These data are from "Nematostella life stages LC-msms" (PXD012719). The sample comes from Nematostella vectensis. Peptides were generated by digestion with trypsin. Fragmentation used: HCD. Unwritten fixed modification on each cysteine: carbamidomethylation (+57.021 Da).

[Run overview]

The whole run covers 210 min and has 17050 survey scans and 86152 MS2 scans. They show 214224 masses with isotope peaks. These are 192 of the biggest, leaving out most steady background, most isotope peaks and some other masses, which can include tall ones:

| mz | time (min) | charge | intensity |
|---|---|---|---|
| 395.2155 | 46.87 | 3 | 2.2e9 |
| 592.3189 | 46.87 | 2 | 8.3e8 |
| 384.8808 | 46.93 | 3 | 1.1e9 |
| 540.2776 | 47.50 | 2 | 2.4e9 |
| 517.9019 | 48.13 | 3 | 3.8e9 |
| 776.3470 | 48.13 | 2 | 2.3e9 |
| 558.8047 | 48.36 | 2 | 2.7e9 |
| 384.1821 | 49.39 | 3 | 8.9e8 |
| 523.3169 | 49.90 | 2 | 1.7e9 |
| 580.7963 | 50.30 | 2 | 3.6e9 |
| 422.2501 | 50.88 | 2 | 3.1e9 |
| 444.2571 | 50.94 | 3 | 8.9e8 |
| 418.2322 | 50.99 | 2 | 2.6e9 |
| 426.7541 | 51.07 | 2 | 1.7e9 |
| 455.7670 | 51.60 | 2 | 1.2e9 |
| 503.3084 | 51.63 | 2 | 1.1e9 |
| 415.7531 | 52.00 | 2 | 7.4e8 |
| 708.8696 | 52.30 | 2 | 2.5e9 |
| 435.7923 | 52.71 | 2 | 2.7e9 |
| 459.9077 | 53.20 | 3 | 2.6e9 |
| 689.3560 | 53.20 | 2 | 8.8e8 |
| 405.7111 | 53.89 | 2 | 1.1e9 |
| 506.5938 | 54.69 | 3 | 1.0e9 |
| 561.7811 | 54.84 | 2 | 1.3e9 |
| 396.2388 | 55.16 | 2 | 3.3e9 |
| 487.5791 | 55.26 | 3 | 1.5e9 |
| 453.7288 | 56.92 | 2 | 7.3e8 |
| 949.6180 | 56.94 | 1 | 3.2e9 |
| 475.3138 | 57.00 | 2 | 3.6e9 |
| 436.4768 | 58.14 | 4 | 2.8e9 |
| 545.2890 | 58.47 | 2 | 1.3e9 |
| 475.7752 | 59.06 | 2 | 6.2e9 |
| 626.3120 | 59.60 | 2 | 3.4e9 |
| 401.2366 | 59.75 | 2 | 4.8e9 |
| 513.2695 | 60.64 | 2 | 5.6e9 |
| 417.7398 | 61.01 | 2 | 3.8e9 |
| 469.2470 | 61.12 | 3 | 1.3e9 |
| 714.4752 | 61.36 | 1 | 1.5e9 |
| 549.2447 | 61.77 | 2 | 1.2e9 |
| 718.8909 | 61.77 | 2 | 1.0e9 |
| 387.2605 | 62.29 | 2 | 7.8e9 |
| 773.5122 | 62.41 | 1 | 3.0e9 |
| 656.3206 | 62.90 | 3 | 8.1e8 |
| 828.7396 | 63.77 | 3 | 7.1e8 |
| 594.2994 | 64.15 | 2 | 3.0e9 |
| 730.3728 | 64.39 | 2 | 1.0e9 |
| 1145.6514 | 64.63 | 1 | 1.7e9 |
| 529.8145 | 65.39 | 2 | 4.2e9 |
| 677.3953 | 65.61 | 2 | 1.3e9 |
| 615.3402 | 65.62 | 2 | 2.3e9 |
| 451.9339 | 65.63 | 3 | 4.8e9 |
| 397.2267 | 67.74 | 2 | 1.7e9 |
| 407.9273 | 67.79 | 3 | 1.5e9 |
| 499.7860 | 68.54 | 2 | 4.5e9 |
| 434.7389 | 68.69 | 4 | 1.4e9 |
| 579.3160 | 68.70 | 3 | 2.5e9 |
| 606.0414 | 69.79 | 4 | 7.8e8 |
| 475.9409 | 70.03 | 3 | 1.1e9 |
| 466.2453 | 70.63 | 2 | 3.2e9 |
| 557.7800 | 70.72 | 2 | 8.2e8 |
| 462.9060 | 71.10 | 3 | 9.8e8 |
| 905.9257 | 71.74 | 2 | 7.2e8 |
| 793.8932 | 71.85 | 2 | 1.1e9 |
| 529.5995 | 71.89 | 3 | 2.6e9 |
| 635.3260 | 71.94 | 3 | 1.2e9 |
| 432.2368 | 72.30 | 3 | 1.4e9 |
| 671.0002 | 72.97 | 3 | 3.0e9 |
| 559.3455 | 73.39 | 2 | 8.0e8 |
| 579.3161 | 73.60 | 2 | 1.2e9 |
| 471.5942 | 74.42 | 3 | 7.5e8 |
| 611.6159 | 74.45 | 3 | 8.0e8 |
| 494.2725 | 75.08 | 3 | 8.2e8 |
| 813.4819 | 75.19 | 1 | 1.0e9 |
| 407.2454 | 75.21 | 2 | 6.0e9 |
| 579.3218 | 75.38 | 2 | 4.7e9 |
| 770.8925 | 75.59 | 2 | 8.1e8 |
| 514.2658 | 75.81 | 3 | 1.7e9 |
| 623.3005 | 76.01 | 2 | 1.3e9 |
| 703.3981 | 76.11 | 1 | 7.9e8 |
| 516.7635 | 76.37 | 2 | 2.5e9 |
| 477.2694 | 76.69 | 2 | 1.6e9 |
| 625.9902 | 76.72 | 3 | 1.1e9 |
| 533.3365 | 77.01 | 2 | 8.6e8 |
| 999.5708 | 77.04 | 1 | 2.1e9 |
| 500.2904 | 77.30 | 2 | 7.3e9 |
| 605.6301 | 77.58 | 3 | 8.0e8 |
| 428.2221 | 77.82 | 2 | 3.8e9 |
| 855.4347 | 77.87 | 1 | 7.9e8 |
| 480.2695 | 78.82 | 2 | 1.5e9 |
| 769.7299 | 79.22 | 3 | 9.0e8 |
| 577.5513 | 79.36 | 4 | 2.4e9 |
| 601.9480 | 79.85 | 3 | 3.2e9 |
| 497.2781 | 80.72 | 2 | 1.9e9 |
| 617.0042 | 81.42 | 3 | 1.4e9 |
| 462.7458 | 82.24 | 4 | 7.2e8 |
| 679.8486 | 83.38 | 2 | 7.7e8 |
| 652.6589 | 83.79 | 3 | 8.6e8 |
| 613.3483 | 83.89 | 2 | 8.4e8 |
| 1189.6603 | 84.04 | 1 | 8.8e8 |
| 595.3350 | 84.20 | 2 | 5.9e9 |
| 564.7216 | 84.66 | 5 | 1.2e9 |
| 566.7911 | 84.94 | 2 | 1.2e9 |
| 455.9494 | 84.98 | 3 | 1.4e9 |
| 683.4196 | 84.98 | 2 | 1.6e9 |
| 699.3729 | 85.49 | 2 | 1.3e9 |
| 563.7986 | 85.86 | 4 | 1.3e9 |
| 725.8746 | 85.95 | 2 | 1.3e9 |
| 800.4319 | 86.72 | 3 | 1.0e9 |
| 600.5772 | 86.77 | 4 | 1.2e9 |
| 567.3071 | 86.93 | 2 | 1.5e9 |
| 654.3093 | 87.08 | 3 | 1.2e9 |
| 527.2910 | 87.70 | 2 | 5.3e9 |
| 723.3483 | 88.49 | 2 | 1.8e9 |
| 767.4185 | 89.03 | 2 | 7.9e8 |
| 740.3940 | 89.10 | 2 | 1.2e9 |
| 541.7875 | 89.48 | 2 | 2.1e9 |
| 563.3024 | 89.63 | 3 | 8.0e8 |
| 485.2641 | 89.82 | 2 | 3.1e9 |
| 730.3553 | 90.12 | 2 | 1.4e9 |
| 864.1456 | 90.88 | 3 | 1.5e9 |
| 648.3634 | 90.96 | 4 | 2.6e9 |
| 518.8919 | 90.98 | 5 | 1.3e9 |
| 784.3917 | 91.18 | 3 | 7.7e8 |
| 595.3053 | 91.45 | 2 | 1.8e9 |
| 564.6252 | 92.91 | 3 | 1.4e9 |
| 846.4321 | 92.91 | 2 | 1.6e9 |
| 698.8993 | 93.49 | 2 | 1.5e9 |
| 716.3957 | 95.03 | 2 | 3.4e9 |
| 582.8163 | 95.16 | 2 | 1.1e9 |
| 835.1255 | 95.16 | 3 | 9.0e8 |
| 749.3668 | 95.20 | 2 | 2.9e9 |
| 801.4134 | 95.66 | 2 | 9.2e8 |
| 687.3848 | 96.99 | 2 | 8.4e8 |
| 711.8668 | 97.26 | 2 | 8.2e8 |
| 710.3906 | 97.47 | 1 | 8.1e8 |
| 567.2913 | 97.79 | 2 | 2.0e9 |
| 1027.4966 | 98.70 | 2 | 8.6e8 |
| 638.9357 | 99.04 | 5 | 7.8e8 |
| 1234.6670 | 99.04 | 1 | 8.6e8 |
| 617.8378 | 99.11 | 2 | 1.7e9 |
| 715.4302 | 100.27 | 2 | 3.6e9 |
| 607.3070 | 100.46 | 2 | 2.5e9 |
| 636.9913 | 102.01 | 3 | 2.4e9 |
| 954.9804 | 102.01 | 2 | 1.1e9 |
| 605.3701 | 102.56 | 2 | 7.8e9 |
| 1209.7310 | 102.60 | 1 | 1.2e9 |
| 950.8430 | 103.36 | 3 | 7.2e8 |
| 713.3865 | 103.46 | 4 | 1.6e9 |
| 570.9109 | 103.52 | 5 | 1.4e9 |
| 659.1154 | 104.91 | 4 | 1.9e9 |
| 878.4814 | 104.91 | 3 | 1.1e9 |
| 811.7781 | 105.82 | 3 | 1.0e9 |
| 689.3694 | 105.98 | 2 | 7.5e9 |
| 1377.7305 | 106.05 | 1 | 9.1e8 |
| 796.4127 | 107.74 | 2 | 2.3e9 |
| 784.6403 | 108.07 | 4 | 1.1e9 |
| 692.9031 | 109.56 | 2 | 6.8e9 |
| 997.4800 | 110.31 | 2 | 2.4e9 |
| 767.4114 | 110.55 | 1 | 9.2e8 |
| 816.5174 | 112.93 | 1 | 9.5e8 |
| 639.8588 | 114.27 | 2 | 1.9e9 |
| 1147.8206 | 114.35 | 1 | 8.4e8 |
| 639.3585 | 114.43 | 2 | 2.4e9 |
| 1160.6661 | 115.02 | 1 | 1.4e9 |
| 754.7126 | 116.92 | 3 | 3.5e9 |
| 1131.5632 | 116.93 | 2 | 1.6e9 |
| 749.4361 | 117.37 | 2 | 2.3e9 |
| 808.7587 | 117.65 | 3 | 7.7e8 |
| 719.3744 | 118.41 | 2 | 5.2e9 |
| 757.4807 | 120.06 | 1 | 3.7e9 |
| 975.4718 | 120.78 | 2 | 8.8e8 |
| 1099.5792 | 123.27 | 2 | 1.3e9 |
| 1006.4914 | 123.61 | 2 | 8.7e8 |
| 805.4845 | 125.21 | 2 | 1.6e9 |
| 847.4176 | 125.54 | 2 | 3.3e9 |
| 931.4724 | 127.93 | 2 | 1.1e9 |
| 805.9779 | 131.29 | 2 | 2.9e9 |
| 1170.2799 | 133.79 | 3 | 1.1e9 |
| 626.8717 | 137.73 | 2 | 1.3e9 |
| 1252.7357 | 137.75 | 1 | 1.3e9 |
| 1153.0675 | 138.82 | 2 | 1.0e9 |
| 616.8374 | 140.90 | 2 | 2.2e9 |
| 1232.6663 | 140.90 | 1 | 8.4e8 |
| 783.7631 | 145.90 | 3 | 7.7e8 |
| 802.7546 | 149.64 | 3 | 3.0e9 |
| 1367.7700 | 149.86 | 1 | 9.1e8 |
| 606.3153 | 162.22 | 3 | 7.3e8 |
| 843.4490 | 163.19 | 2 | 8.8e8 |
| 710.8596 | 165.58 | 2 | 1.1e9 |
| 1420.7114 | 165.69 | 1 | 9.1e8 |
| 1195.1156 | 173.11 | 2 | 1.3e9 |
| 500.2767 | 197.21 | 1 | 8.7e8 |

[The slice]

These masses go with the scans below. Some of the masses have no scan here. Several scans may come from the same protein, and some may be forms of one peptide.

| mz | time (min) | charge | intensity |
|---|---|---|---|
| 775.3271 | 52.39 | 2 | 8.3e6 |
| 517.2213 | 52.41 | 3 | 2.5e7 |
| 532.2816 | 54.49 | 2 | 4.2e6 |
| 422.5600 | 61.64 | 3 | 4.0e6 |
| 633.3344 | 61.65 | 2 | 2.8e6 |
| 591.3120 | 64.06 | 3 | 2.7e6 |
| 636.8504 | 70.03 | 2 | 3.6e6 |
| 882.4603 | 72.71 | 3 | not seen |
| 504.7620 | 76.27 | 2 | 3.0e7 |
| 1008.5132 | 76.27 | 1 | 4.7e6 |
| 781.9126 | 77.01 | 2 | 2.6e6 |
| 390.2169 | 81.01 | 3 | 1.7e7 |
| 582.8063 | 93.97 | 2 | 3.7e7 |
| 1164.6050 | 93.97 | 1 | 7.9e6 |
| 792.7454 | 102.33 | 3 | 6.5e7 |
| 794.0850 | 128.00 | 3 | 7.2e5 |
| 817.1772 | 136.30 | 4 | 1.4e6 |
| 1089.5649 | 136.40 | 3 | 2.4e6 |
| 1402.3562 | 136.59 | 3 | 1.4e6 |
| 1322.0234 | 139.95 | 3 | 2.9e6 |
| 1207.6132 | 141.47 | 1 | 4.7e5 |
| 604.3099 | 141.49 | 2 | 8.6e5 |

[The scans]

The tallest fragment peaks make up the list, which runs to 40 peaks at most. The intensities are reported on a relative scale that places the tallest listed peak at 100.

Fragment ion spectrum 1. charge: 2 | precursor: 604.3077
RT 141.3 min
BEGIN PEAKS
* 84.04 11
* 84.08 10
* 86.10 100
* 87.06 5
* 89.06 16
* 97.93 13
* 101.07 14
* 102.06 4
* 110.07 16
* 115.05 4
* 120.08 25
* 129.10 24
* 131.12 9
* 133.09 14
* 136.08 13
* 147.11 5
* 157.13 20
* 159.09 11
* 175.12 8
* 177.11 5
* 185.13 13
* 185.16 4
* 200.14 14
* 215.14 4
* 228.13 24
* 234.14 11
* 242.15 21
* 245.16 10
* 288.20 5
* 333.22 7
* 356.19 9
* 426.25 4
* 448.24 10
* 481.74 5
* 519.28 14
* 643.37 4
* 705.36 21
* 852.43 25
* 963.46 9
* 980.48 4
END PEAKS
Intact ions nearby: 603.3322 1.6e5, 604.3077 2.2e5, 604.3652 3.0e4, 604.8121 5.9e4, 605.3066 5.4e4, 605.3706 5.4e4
Labelled peaks:
y1 +K: 147.11
y2 +S: 234.14
y3 +V: 333.22
y4 +D: 448.24
y5 +A: 519.28
y6 +W: 705.36
y7 +F: 852.43
y8 +Q: 980.48
b1 +(+43.01)-A: 115.05
b2 +L: 228.13
b3 +Q: 356.19
y1-H2O: 129.10
y8-NH3: 963.46
y8-H2O++: 481.74
a1: 87.06
a2: 200.14
int. LQ: 242.15
immonium Q-NH3: 84.04
immonium K-NH3: 84.08
immonium L/I: 86.10
immonium Q: 101.07
immonium F: 120.08
immonium W: 159.09
Putative peptide: (+43.01)-ALQFWADVSK
Confidence: 85%
Other contenders: another sequence or form - 15%
Protein: Peptidase metallopeptidase domain-containing protein (NEMVEDRAFT_v1g164094, A7RY78)

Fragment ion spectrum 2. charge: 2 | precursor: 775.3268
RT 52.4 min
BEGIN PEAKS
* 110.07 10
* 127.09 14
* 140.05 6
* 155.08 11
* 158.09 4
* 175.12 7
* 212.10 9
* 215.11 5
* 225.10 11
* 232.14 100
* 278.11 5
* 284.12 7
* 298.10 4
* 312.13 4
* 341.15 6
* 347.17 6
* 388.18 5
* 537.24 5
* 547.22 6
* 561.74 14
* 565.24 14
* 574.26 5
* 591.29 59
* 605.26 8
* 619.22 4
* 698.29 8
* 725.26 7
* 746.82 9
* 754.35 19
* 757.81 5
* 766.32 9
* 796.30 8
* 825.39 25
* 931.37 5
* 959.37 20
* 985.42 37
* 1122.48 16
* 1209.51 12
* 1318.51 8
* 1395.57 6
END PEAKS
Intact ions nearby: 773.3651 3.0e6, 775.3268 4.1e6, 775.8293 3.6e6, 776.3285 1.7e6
Labelled peaks:
y1 +R: 175.12
y2 +G: 232.14
y3 +D: 347.17
y5 +PF: 591.29
y6 +Y: 754.35
y7 +A: 825.39
y8 +C: 985.42
y9 +H: 1122.48
y9++: 561.74
y10 +S: 1209.51
y10++: 605.26
y12 +GE: 1395.57
y12++: 698.29
y13++ +P: 746.82
b2 +GP: 155.08
b3 +G: 212.10
b4 +E: 341.15
b6 +SH: 565.24
b7 +C: 725.26
b8 +A: 796.30
b9 +Y: 959.37
b12 +PFD: 1318.51
y1-NH3: 158.09
y2-NH3: 215.11
y5-NH3: 574.26
b6-H2O: 547.22
a2: 127.09
a6: 537.24
a9: 931.37
p-H2O++: 766.32
int. SH: 225.10
int. PGE: 284.12
int. HC: 298.10
immonium H: 110.07
Putative peptide: GPGESHCAYPFDGR
Confidence: 99%
Other contenders: none found
Protein: Peptidase metallopeptidase domain-containing protein (NEMVEDRAFT_v1g164094, A7RY78)

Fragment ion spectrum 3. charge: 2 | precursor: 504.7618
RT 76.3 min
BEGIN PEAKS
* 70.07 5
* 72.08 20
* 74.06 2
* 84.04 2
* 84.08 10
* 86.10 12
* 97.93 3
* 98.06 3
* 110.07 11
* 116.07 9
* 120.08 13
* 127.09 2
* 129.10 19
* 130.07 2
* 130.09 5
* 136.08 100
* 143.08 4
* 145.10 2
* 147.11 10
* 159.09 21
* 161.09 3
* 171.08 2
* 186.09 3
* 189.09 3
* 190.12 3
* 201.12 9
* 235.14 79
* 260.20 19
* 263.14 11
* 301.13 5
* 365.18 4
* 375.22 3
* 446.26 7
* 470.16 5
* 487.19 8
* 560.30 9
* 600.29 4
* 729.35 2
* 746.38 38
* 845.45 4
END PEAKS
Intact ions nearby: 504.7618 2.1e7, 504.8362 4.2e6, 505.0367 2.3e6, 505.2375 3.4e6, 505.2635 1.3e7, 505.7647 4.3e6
Labelled peaks:
y1 +K: 147.11
y2 +L: 260.20
y3 +D: 375.22
y4 +A: 446.26
y5 +N: 560.30
y6 +W: 746.38
y7 +V: 845.45
b2 +YV: 263.14
y1-H2O: 129.10
y1-NH3: 130.09
y6-NH3: 729.35
y6-NH3++: 365.18
a2: 235.14
int. NA: 186.09
int. WNAD: 487.19
immonium V: 72.08
immonium K-NH3: 84.08
immonium L/I: 86.10
immonium Y: 136.08
immonium W: 159.09
Putative peptide: YVWNADLK
Confidence: 99%
Other contenders: none found
Protein: Peptidase metallopeptidase domain-containing protein (NEMVEDRAFT_v1g164094, A7RY78)

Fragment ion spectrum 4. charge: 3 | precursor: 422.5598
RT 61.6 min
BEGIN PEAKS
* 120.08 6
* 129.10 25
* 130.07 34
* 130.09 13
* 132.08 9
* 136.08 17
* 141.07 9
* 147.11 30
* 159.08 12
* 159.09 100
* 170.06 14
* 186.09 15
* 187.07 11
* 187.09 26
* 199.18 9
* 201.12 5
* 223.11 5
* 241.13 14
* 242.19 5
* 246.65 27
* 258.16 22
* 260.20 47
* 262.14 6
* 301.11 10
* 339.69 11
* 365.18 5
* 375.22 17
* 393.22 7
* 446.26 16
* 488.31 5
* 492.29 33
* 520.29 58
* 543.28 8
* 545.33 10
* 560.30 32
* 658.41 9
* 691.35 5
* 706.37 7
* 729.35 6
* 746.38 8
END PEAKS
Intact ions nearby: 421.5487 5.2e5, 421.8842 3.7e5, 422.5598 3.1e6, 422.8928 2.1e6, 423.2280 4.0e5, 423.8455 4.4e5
Relative to scan 3, the neutral mass is about 257.15 Da heavier. Recurring here: that scan's y1, y2, y3, y4, y5 and y6. Moved by the same mass: scan 3's b2 to 520.29 (b4 here).
Labelled peaks:
y1 +K: 147.11
y2 +L: 260.20
y3 +D: 375.22
y4 +A: 446.26
y5 +N: 560.30
y6 +W: 746.38
b2 +TR: 258.16
b4 +YV: 520.29
b5 +W: 706.37
y1-H2O: 129.10
y1-NH3: 130.09
y2-H2O: 242.19
y5-NH3: 543.28
y6-NH3: 729.35
y6-NH3++: 365.18
b2-NH3: 241.13
a3: 393.22
a4: 492.29
int. AD-CO: 159.08
int. NA: 186.09
int. AD: 187.07
immonium Y: 136.08
immonium W: 159.09
Putative peptide: TRYVWNADLK
Confidence: 99%
Other contenders: none found
Protein: Peptidase metallopeptidase domain-containing protein (NEMVEDRAFT_v1g164094, A7RY78)

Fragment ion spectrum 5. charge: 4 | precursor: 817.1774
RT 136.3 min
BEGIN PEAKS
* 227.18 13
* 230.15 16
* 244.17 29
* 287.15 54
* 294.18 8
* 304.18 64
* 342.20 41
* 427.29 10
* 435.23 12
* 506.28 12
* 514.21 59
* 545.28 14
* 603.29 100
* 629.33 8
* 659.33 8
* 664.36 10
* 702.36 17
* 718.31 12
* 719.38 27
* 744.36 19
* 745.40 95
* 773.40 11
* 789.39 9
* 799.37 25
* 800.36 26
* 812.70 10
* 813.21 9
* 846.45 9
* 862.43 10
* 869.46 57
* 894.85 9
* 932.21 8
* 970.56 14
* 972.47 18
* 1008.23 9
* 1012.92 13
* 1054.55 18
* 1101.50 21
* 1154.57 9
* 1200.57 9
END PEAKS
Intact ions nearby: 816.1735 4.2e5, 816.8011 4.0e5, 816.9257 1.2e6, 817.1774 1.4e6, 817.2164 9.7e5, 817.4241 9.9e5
Labelled peaks:
y2 +FK: 294.18
y5 +TSF: 629.33
y6 +D: 744.36
y8 +DI: 972.47
y9 +E: 1101.50
y10 +V: 1200.57
b2 +IL: 227.18
b3 +D: 342.20
Putative peptide: ILDIPVLATEHNPQGPLGPTVEDIDTSFFK picked at isotope +2
Confidence: 85%
Other contenders: another sequence or form - 15%
Protein: Isochorismatase-like domain-containing protein (NEMVEDRAFT_v1g159424, A7RJ93)

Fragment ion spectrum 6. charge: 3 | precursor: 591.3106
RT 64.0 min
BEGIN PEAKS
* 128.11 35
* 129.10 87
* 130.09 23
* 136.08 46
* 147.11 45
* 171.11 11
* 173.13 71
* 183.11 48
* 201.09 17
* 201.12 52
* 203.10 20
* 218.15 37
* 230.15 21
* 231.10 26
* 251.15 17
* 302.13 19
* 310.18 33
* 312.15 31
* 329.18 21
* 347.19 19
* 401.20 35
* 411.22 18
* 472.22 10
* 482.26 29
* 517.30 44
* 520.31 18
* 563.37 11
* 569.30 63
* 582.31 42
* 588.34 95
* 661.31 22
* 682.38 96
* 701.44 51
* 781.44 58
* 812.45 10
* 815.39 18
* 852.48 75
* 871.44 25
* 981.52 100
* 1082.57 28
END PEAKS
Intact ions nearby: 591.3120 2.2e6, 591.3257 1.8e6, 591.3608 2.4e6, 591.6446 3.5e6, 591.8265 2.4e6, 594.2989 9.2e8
Labelled peaks:
y1 +K: 147.11
y2 +A: 218.15
y3 +E: 347.19
y5 +GI: 517.30
y6 +A: 588.34
b2 +TK: 230.15
b7: 815.39
y1-H2O: 129.10
y1-NH3: 130.09
y2-NH3: 201.12
y3-H2O: 329.18
y8-NH3: 812.45
Putative peptide: TKDENLNQQLAGIEAK
Confidence: 99%
Other contenders: none found
Protein: Intraflagellar transport protein 81 homolog (NEMVEDRAFT_v1g174414, A7SUB4)
Likely co-fragmented peptide: VTEAVLSATYK (2+), giving y2 310.18, b4 401.20, y3 411.22, y4 482.26, y5 569.30, y6 682.38, y7 781.44, y8 852.48, y9 981.52, y10 1082.57

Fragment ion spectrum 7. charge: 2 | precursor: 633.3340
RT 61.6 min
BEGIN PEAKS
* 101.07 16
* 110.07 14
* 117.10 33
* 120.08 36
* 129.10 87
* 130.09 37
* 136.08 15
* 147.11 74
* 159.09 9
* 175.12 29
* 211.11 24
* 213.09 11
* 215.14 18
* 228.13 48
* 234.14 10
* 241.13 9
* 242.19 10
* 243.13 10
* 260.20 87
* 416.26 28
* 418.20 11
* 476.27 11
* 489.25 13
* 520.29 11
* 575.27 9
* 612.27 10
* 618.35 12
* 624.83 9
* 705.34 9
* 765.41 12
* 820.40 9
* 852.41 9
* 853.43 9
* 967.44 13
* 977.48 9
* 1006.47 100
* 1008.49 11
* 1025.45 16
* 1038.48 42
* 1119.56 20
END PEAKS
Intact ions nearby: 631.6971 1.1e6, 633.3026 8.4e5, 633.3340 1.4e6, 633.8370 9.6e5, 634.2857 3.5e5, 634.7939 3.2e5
The same neutral mass as scan 4, in a different charge state and at about the same time. Recurring here: that scan's b4, y1 and y2.
Labelled peaks:
y1 +K: 147.11
y2 +L: 260.20
b4: 520.29
b6 +WN: 820.40
b8 +AD: 1006.47
b9 +L: 1119.56
y1-H2O: 129.10
y1-NH3: 130.09
y2-H2O: 242.19
b2-NH3: 241.13
immonium Y: 136.08
immonium W: 159.09
Putative peptide: TRYVWNADLK
Confidence: 90%
Other contenders: none found
Protein: Peptidase metallopeptidase domain-containing protein (NEMVEDRAFT_v1g164094, A7RY78)

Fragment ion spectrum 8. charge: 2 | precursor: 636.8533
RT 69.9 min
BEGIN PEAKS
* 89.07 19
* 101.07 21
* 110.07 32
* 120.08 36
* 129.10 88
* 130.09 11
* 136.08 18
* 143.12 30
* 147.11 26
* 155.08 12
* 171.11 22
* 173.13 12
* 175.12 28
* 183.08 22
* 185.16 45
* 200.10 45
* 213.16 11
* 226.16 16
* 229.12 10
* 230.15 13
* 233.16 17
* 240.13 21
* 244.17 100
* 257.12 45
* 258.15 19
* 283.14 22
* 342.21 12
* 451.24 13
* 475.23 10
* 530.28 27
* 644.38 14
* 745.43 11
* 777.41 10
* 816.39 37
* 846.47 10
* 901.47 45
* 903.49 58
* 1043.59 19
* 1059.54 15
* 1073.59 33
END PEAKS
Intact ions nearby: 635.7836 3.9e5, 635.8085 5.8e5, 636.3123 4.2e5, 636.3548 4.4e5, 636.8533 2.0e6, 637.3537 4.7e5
Labelled peaks:
y1 +R: 175.12
y6: 644.38
y8 +TT: 846.47
y9 +G: 903.49
y11 +GI: 1073.59
b2 +AQ: 200.10
b3 +G: 257.12
b2-NH3: 183.08
immonium Q: 101.07
Putative peptide: AQGIGTTGADLIR
Confidence: 90%
Other contenders: none found
Protein: Intraflagellar transport protein 81 homolog (NEMVEDRAFT_v1g174414, A7SUB4)

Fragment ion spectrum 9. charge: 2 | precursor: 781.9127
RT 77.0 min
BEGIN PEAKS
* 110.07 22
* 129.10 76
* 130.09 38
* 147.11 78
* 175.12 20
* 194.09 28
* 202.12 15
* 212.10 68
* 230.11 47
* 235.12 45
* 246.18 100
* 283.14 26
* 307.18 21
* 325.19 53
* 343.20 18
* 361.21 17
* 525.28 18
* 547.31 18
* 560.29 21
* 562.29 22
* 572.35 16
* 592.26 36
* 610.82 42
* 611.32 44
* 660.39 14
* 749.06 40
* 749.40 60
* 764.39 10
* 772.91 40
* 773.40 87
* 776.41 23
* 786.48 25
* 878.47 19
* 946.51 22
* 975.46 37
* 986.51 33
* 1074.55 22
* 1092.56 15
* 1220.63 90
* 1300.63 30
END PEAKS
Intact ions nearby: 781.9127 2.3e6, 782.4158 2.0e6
Labelled peaks:
y1 +K: 147.11
y2 +V: 246.18
y3 +D: 361.21
y5 +SV: 547.31
y6 +L: 660.39
y9++ +HYY: 562.29
y10 +P: 1220.63
y10++: 610.82
b2 +QT: 230.11
b3 +I: 343.20
y1-H2O: 129.10
y1-NH3: 130.09
b2-H2O: 212.10
b3-H2O: 325.19
b5-NH3: 560.29
b11-NH3: 1300.63
a2: 202.12
p-H2O++: 772.91
p-NH3++: 773.40
int. PH: 235.12
immonium H: 110.07
y10++ iso1: 611.32
Putative peptide: QTIPHYYLSVDVK
Confidence: 99%
Other contenders: none found
Protein: Acetyltransferase component of pyruvate dehydrogenase complex (NEMVEDRAFT_v1g227398, A7SQK2)

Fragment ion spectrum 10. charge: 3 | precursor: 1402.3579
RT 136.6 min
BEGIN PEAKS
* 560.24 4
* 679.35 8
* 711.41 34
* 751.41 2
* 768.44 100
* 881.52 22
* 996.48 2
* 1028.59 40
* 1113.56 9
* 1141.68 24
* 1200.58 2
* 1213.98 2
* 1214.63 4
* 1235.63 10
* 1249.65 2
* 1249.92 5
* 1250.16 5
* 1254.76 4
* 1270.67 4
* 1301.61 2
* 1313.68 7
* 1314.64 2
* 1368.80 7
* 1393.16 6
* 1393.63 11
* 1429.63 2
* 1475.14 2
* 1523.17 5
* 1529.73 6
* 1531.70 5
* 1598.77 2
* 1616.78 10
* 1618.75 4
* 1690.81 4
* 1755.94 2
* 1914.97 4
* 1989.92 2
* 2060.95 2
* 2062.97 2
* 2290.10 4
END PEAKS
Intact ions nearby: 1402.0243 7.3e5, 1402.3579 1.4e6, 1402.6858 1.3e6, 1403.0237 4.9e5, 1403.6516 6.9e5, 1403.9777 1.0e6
Labelled peaks:
y7: 711.41
y8 +G: 768.44
y9 +I: 881.52
y10 +F: 1028.59
y11 +I: 1141.68
y12 +I: 1254.76
y13 +N: 1368.80
y17: 1914.97
b7: 679.35
b10 +PGY: 996.48
b12 +GF: 1200.58
b13 +L: 1313.68
b15 +SE: 1529.73
b16 +S: 1616.78
b19 +PEF: 1989.92
b20 +A: 2060.95
b27++: 1475.14
b28++ +I: 1531.70
y8-NH3: 751.41
y25-H2O++: 1393.16
b16-H2O: 1598.77
b28-NH3++: 1523.17
int. PEFAD: 560.24
Putative peptide: TGAQAIHPGYGFLSESPEFADLCQEENIIFIGPPASAIR picked at isotope +2
Confidence: 90%
Other contenders: none found
Protein: Methylcrotonoyl-CoA carboxylase subunit alpha, mitochondrial (NEMVEDRAFT_v1g162924, A7RUP0)

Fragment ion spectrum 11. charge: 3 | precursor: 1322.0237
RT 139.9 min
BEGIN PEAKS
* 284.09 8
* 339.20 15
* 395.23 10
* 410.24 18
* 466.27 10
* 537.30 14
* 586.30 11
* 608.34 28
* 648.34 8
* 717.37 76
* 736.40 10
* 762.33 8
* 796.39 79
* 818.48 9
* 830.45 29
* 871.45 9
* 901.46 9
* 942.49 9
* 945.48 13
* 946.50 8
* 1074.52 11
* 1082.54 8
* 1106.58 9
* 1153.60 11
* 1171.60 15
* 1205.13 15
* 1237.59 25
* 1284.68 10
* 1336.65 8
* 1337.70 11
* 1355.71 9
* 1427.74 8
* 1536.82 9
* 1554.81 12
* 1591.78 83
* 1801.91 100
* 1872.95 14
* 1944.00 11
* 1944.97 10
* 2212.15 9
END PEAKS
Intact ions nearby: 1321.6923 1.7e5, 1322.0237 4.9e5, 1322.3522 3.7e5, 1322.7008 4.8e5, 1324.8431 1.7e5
Labelled peaks:
y6: 717.37
y7 +I: 830.45
y8 +D: 945.48
y9 +E: 1074.52
y10 +Y: 1237.59
y11 +V: 1336.65
y14 +PGT: 1591.78
y14++: 796.39
y16 +PI: 1801.91
y16++: 901.46
y17 +A: 1872.95
y18 +A: 1944.00
y23++: 1205.13
b9: 871.45
b10 +A: 942.49
b13 +SAA: 1171.60
b14 +L: 1284.68
b15 +A: 1355.71
b17 +AQ: 1554.81
b4-H2O: 339.20
b12-H2O: 1082.54
b15-H2O: 1337.70
int. PTPV: 395.23
int. PVAAA: 410.24
int. PTPVA: 466.27
int. PTPVAA: 537.30
Putative peptide: ITAADVQTAASAALAAQPTPVAAAPIPGTVYEDIPLSNMR picked at isotope +1
Confidence: 90%
Other contenders: none found
Protein: Acetyltransferase component of pyruvate dehydrogenase complex (NEMVEDRAFT_v1g227398, A7SQK2)

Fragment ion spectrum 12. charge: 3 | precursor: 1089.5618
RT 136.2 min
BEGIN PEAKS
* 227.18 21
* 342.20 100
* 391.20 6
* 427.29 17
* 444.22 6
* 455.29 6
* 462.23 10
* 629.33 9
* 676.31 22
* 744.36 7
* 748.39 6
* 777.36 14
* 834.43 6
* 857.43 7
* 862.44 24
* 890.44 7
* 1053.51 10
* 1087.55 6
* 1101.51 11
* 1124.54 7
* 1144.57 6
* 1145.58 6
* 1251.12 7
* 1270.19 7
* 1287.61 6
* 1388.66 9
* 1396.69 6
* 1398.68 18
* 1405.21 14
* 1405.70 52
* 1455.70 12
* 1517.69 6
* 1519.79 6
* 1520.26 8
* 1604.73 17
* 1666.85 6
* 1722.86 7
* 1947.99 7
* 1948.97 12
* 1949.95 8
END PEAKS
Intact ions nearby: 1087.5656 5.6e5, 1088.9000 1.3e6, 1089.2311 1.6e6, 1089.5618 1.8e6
Labelled peaks:
y5: 629.33
y6 +D: 744.36
y7 +I: 857.43
y9 +ED: 1101.51
y12 +PTV: 1398.68
y13 +G: 1455.70
y16 +GPL: 1722.86
y18 +PQ: 1947.99
y26++: 1405.70
b2 +IL: 227.18
b3 +D: 342.20
b4 +I: 455.29
y26-H2O++: 1396.69
a4: 427.29
Putative peptide: ILDIPVLATEHN(+0.98)PQGPLGPTVEDIDTSFFK picked at isotope +2
Confidence: 55%
Other contenders: ILDIPVLATEHNPQ(+0.98)GPLGPTVEDIDTSFFK picked at isotope +2 - 25%; ILDIPVLATEHNPQGPLGPTVEDIDTSFFK picked at isotope +3 - 5%
Protein: Isochorismatase-like domain-containing protein (NEMVEDRAFT_v1g159424, A7RJ93)

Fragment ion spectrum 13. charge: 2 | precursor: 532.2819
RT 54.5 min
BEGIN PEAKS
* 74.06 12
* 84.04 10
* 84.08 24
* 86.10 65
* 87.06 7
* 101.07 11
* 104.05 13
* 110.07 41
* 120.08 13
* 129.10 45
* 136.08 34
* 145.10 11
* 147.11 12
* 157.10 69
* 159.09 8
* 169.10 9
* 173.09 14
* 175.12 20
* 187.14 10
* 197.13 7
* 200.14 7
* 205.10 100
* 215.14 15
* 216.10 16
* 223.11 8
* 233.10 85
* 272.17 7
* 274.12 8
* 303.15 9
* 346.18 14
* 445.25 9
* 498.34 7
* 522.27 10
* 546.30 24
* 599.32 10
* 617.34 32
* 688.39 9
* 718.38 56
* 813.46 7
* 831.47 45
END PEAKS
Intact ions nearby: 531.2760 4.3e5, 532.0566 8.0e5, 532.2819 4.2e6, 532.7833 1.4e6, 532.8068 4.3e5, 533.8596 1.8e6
Labelled peaks:
y1 +R: 175.12
y4 +VNG: 445.25
y5 +T: 546.30
y6 +A: 617.34
y8 +LT: 831.47
b2 +TM: 233.10
b3 +L: 346.18
b7: 718.38
y6-H2O: 599.32
y8-H2O: 813.46
a1: 74.06
a2: 205.10
int. TA-CO: 145.10
int. TA: 173.09
int. LT-CO: 187.14
int. LT-H2O: 197.13
int. LT: 215.14
immonium L/I: 86.10
immonium N: 87.06
immonium M: 104.05
Putative peptide: TMLTATVNGR
Confidence: 99%
Other contenders: none found
Protein: Methylcrotonoyl-CoA carboxylase subunit alpha, mitochondrial (NEMVEDRAFT_v1g162924, A7RUP0)

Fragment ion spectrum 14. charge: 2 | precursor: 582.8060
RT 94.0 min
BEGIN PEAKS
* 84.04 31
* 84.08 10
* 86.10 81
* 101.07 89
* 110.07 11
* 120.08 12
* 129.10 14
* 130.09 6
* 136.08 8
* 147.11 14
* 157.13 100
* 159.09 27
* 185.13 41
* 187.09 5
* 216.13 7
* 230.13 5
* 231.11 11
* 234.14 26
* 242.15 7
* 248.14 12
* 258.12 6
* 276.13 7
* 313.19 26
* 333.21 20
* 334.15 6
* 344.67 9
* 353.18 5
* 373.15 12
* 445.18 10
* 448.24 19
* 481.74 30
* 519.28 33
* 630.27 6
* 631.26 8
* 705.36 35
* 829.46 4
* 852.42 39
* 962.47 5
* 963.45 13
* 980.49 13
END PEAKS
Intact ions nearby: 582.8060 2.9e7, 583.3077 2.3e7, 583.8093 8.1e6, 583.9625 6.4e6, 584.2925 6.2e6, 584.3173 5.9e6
Relative to scan 1, this peptide measures about 43.00 Da lighter. The peaks in common include that scan's y1, y2, y3, y4, y5, y6, y7 and y8. Moved by the same mass: that scan's b2 to 185.13, b3 to 313.19.
Labelled peaks:
y1 +K: 147.11
y2 +S: 234.14
y3 +V: 333.21
y4 +D: 448.24
y5 +A: 519.28
y6 +W: 705.36
y6++: 353.18
y7 +F: 852.42
y8 +Q: 980.49
b2 +AL: 185.13
b3 +Q: 313.19
y1-H2O: 129.10
y1-NH3: 130.09
y2-H2O: 216.13
y6-NH3++: 344.67
y8-H2O: 962.47
y8-NH3: 963.45
y8-H2O++: 481.74
a2: 157.13
int. WA-CO: 230.13
int. LQ: 242.15
int. QF-CO: 248.14
int. WA: 258.12
int. QF: 276.13
int. FW: 334.15
int. WAD: 373.15
immonium Q-NH3: 84.04
immonium K-NH3: 84.08
immonium L/I: 86.10
immonium Q: 101.07
immonium F: 120.08
immonium W: 159.09
Putative peptide: ALQFWADVSK
Confidence: 99%
Other contenders: none found
Protein: Peptidase metallopeptidase domain-containing protein (NEMVEDRAFT_v1g164094, A7RY78)

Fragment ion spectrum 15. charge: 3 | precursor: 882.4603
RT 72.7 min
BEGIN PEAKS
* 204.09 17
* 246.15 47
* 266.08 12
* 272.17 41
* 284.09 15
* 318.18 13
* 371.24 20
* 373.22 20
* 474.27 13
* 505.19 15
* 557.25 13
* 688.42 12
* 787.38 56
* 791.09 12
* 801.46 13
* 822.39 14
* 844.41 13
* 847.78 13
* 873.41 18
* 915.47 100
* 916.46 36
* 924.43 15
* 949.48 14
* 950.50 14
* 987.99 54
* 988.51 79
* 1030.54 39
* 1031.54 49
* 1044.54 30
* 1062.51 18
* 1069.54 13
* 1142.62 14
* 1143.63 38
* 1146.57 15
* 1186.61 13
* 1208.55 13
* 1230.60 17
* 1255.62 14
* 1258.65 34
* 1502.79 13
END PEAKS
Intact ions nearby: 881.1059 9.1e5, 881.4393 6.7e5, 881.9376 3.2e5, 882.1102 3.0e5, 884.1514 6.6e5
Labelled peaks:
y2 +AR: 246.15
y7: 787.38
y8 +H: 924.43
y17++: 987.99
y18++ +L: 1044.54
y22++: 1230.60
y23+++ +A: 844.41
b6: 557.25
b18-NH3++: 949.48
Putative peptide: IAAGEDLPLKQDEVQLHGHAFEAR picked at isotope +1
Confidence: 90%
Other contenders: none found
Protein: Methylcrotonoyl-CoA carboxylase subunit alpha, mitochondrial (NEMVEDRAFT_v1g162924, A7RUP0)

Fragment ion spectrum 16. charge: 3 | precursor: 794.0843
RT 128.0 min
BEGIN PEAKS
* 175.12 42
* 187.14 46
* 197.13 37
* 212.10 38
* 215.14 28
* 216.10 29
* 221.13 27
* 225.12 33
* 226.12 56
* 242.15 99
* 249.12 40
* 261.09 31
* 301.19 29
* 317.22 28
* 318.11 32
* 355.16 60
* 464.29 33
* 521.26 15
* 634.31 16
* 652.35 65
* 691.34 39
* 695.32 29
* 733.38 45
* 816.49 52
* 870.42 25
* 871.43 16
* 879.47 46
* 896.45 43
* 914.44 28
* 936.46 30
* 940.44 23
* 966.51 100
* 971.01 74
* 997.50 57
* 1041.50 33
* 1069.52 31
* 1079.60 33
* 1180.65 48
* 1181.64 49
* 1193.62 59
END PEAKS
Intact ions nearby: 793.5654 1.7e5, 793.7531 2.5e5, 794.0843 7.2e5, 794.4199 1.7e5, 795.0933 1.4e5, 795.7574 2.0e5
Labelled peaks:
y3 +GIK: 317.22
y4 +F: 464.29
y6 +GM: 652.35
y8 +NL: 879.47
y9 +S: 966.51
y10 +I: 1079.60
y11 +T: 1180.65
b2 +LQ: 242.15
b7: 871.43
b2-NH3: 225.12
int. GGT: 216.10
int. PQE: 355.16
y11 iso1: 1181.64
Putative peptide: LQPQEFQGGTITISNLGMFGIK picked at isotope +1
Confidence: 90%
Other contenders: none found
Protein: Acetyltransferase component of pyruvate dehydrogenase complex (NEMVEDRAFT_v1g227398, A7SQK2)

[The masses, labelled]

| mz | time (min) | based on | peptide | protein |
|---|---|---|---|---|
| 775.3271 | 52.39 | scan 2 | GPGESHCAYPFDGR | Peptidase metallopeptidase domain-containing protein (A7RY78) |
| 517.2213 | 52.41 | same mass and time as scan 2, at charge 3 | GPGESHCAYPFDGR | Peptidase metallopeptidase domain-containing protein (A7RY78) |
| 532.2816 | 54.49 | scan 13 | TMLTATVNGR | Methylcrotonoyl-CoA carboxylase subunit alpha, mitochondrial (A7RUP0) |
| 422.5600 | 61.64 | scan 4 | TRYVWNADLK | Peptidase metallopeptidase domain-containing protein (A7RY78) |
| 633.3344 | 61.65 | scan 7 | TRYVWNADLK | Peptidase metallopeptidase domain-containing protein (A7RY78) |
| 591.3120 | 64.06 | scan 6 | TKDENLNQQLAGIEAK | Intraflagellar transport protein 81 homolog (A7SUB4) |
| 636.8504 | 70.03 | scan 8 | AQGIGTTGADLIR | Intraflagellar transport protein 81 homolog (A7SUB4) |
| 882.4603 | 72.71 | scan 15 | IAAGEDLPLKQDEVQLHGHAFEAR picked at isotope +1 | Methylcrotonoyl-CoA carboxylase subunit alpha, mitochondrial (A7RUP0) |
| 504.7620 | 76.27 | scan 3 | YVWNADLK | Peptidase metallopeptidase domain-containing protein (A7RY78) |
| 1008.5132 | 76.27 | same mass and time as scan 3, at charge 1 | YVWNADLK | Peptidase metallopeptidase domain-containing protein (A7RY78) |
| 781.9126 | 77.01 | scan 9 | QTIPHYYLSVDVK | Acetyltransferase component of pyruvate dehydrogenase complex (A7SQK2) |
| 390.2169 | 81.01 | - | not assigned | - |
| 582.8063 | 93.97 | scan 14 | ALQFWADVSK | Peptidase metallopeptidase domain-containing protein (A7RY78) |
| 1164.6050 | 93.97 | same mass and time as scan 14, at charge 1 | ALQFWADVSK | Peptidase metallopeptidase domain-containing protein (A7RY78) |
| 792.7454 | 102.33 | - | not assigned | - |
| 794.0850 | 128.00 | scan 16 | LQPQEFQGGTITISNLGMFGIK picked at isotope +1 | Acetyltransferase component of pyruvate dehydrogenase complex (A7SQK2) |
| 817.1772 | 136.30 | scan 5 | ILDIPVLATEHNPQGPLGPTVEDIDTSFFK picked at isotope +2 | Isochorismatase-like domain-containing protein (A7RJ93) |
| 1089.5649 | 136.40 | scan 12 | ILDIPVLATEHN(+0.98)PQGPLGPTVEDIDTSFFK picked at isotope +2 (uncertain) | Isochorismatase-like domain-containing protein (A7RJ93) |
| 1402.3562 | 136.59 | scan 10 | TGAQAIHPGYGFLSESPEFADLCQEENIIFIGPPASAIR picked at isotope +2 | Methylcrotonoyl-CoA carboxylase subunit alpha, mitochondrial (A7RUP0) |
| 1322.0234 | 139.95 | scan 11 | ITAADVQTAASAALAAQPTPVAAAPIPGTVYEDIPLSNMR picked at isotope +1 | Acetyltransferase component of pyruvate dehydrogenase complex (A7SQK2) |
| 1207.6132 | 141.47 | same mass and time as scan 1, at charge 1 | (+43.01)-ALQFWADVSK | Peptidase metallopeptidase domain-containing protein (A7RY78) |
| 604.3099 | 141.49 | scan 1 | (+43.01)-ALQFWADVSK | Peptidase metallopeptidase domain-containing protein (A7RY78) |

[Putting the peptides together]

- Scans 1, 2, 3, 4, 7 and 14: 4 peptides of Peptidase metallopeptidase domain-containing protein (NEMVEDRAFT_v1g164094, A7RY78). These scans cover residues 127-136, 142-151 and 161-174 of its 260 residues.
- Scans 6 and 8: 2 peptides of Intraflagellar transport protein 81 homolog (NEMVEDRAFT_v1g174414, A7SUB4). These scans cover residues 252-264 and 437-452 of its 676 residues.
- Scans 9, 11 and 16: 3 peptides of Acetyltransferase component of pyruvate dehydrogenase complex (NEMVEDRAFT_v1g227398, A7SQK2). These scans cover residues 158-197, 209-221 and 321-342 of its 416 residues.
- Scans 10, 13 and 15: 3 peptides of Methylcrotonoyl-CoA carboxylase subunit alpha, mitochondrial (NEMVEDRAFT_v1g162924, A7RUP0). These scans cover residues 106-144, 348-371 and 582-591 of its 711 residues.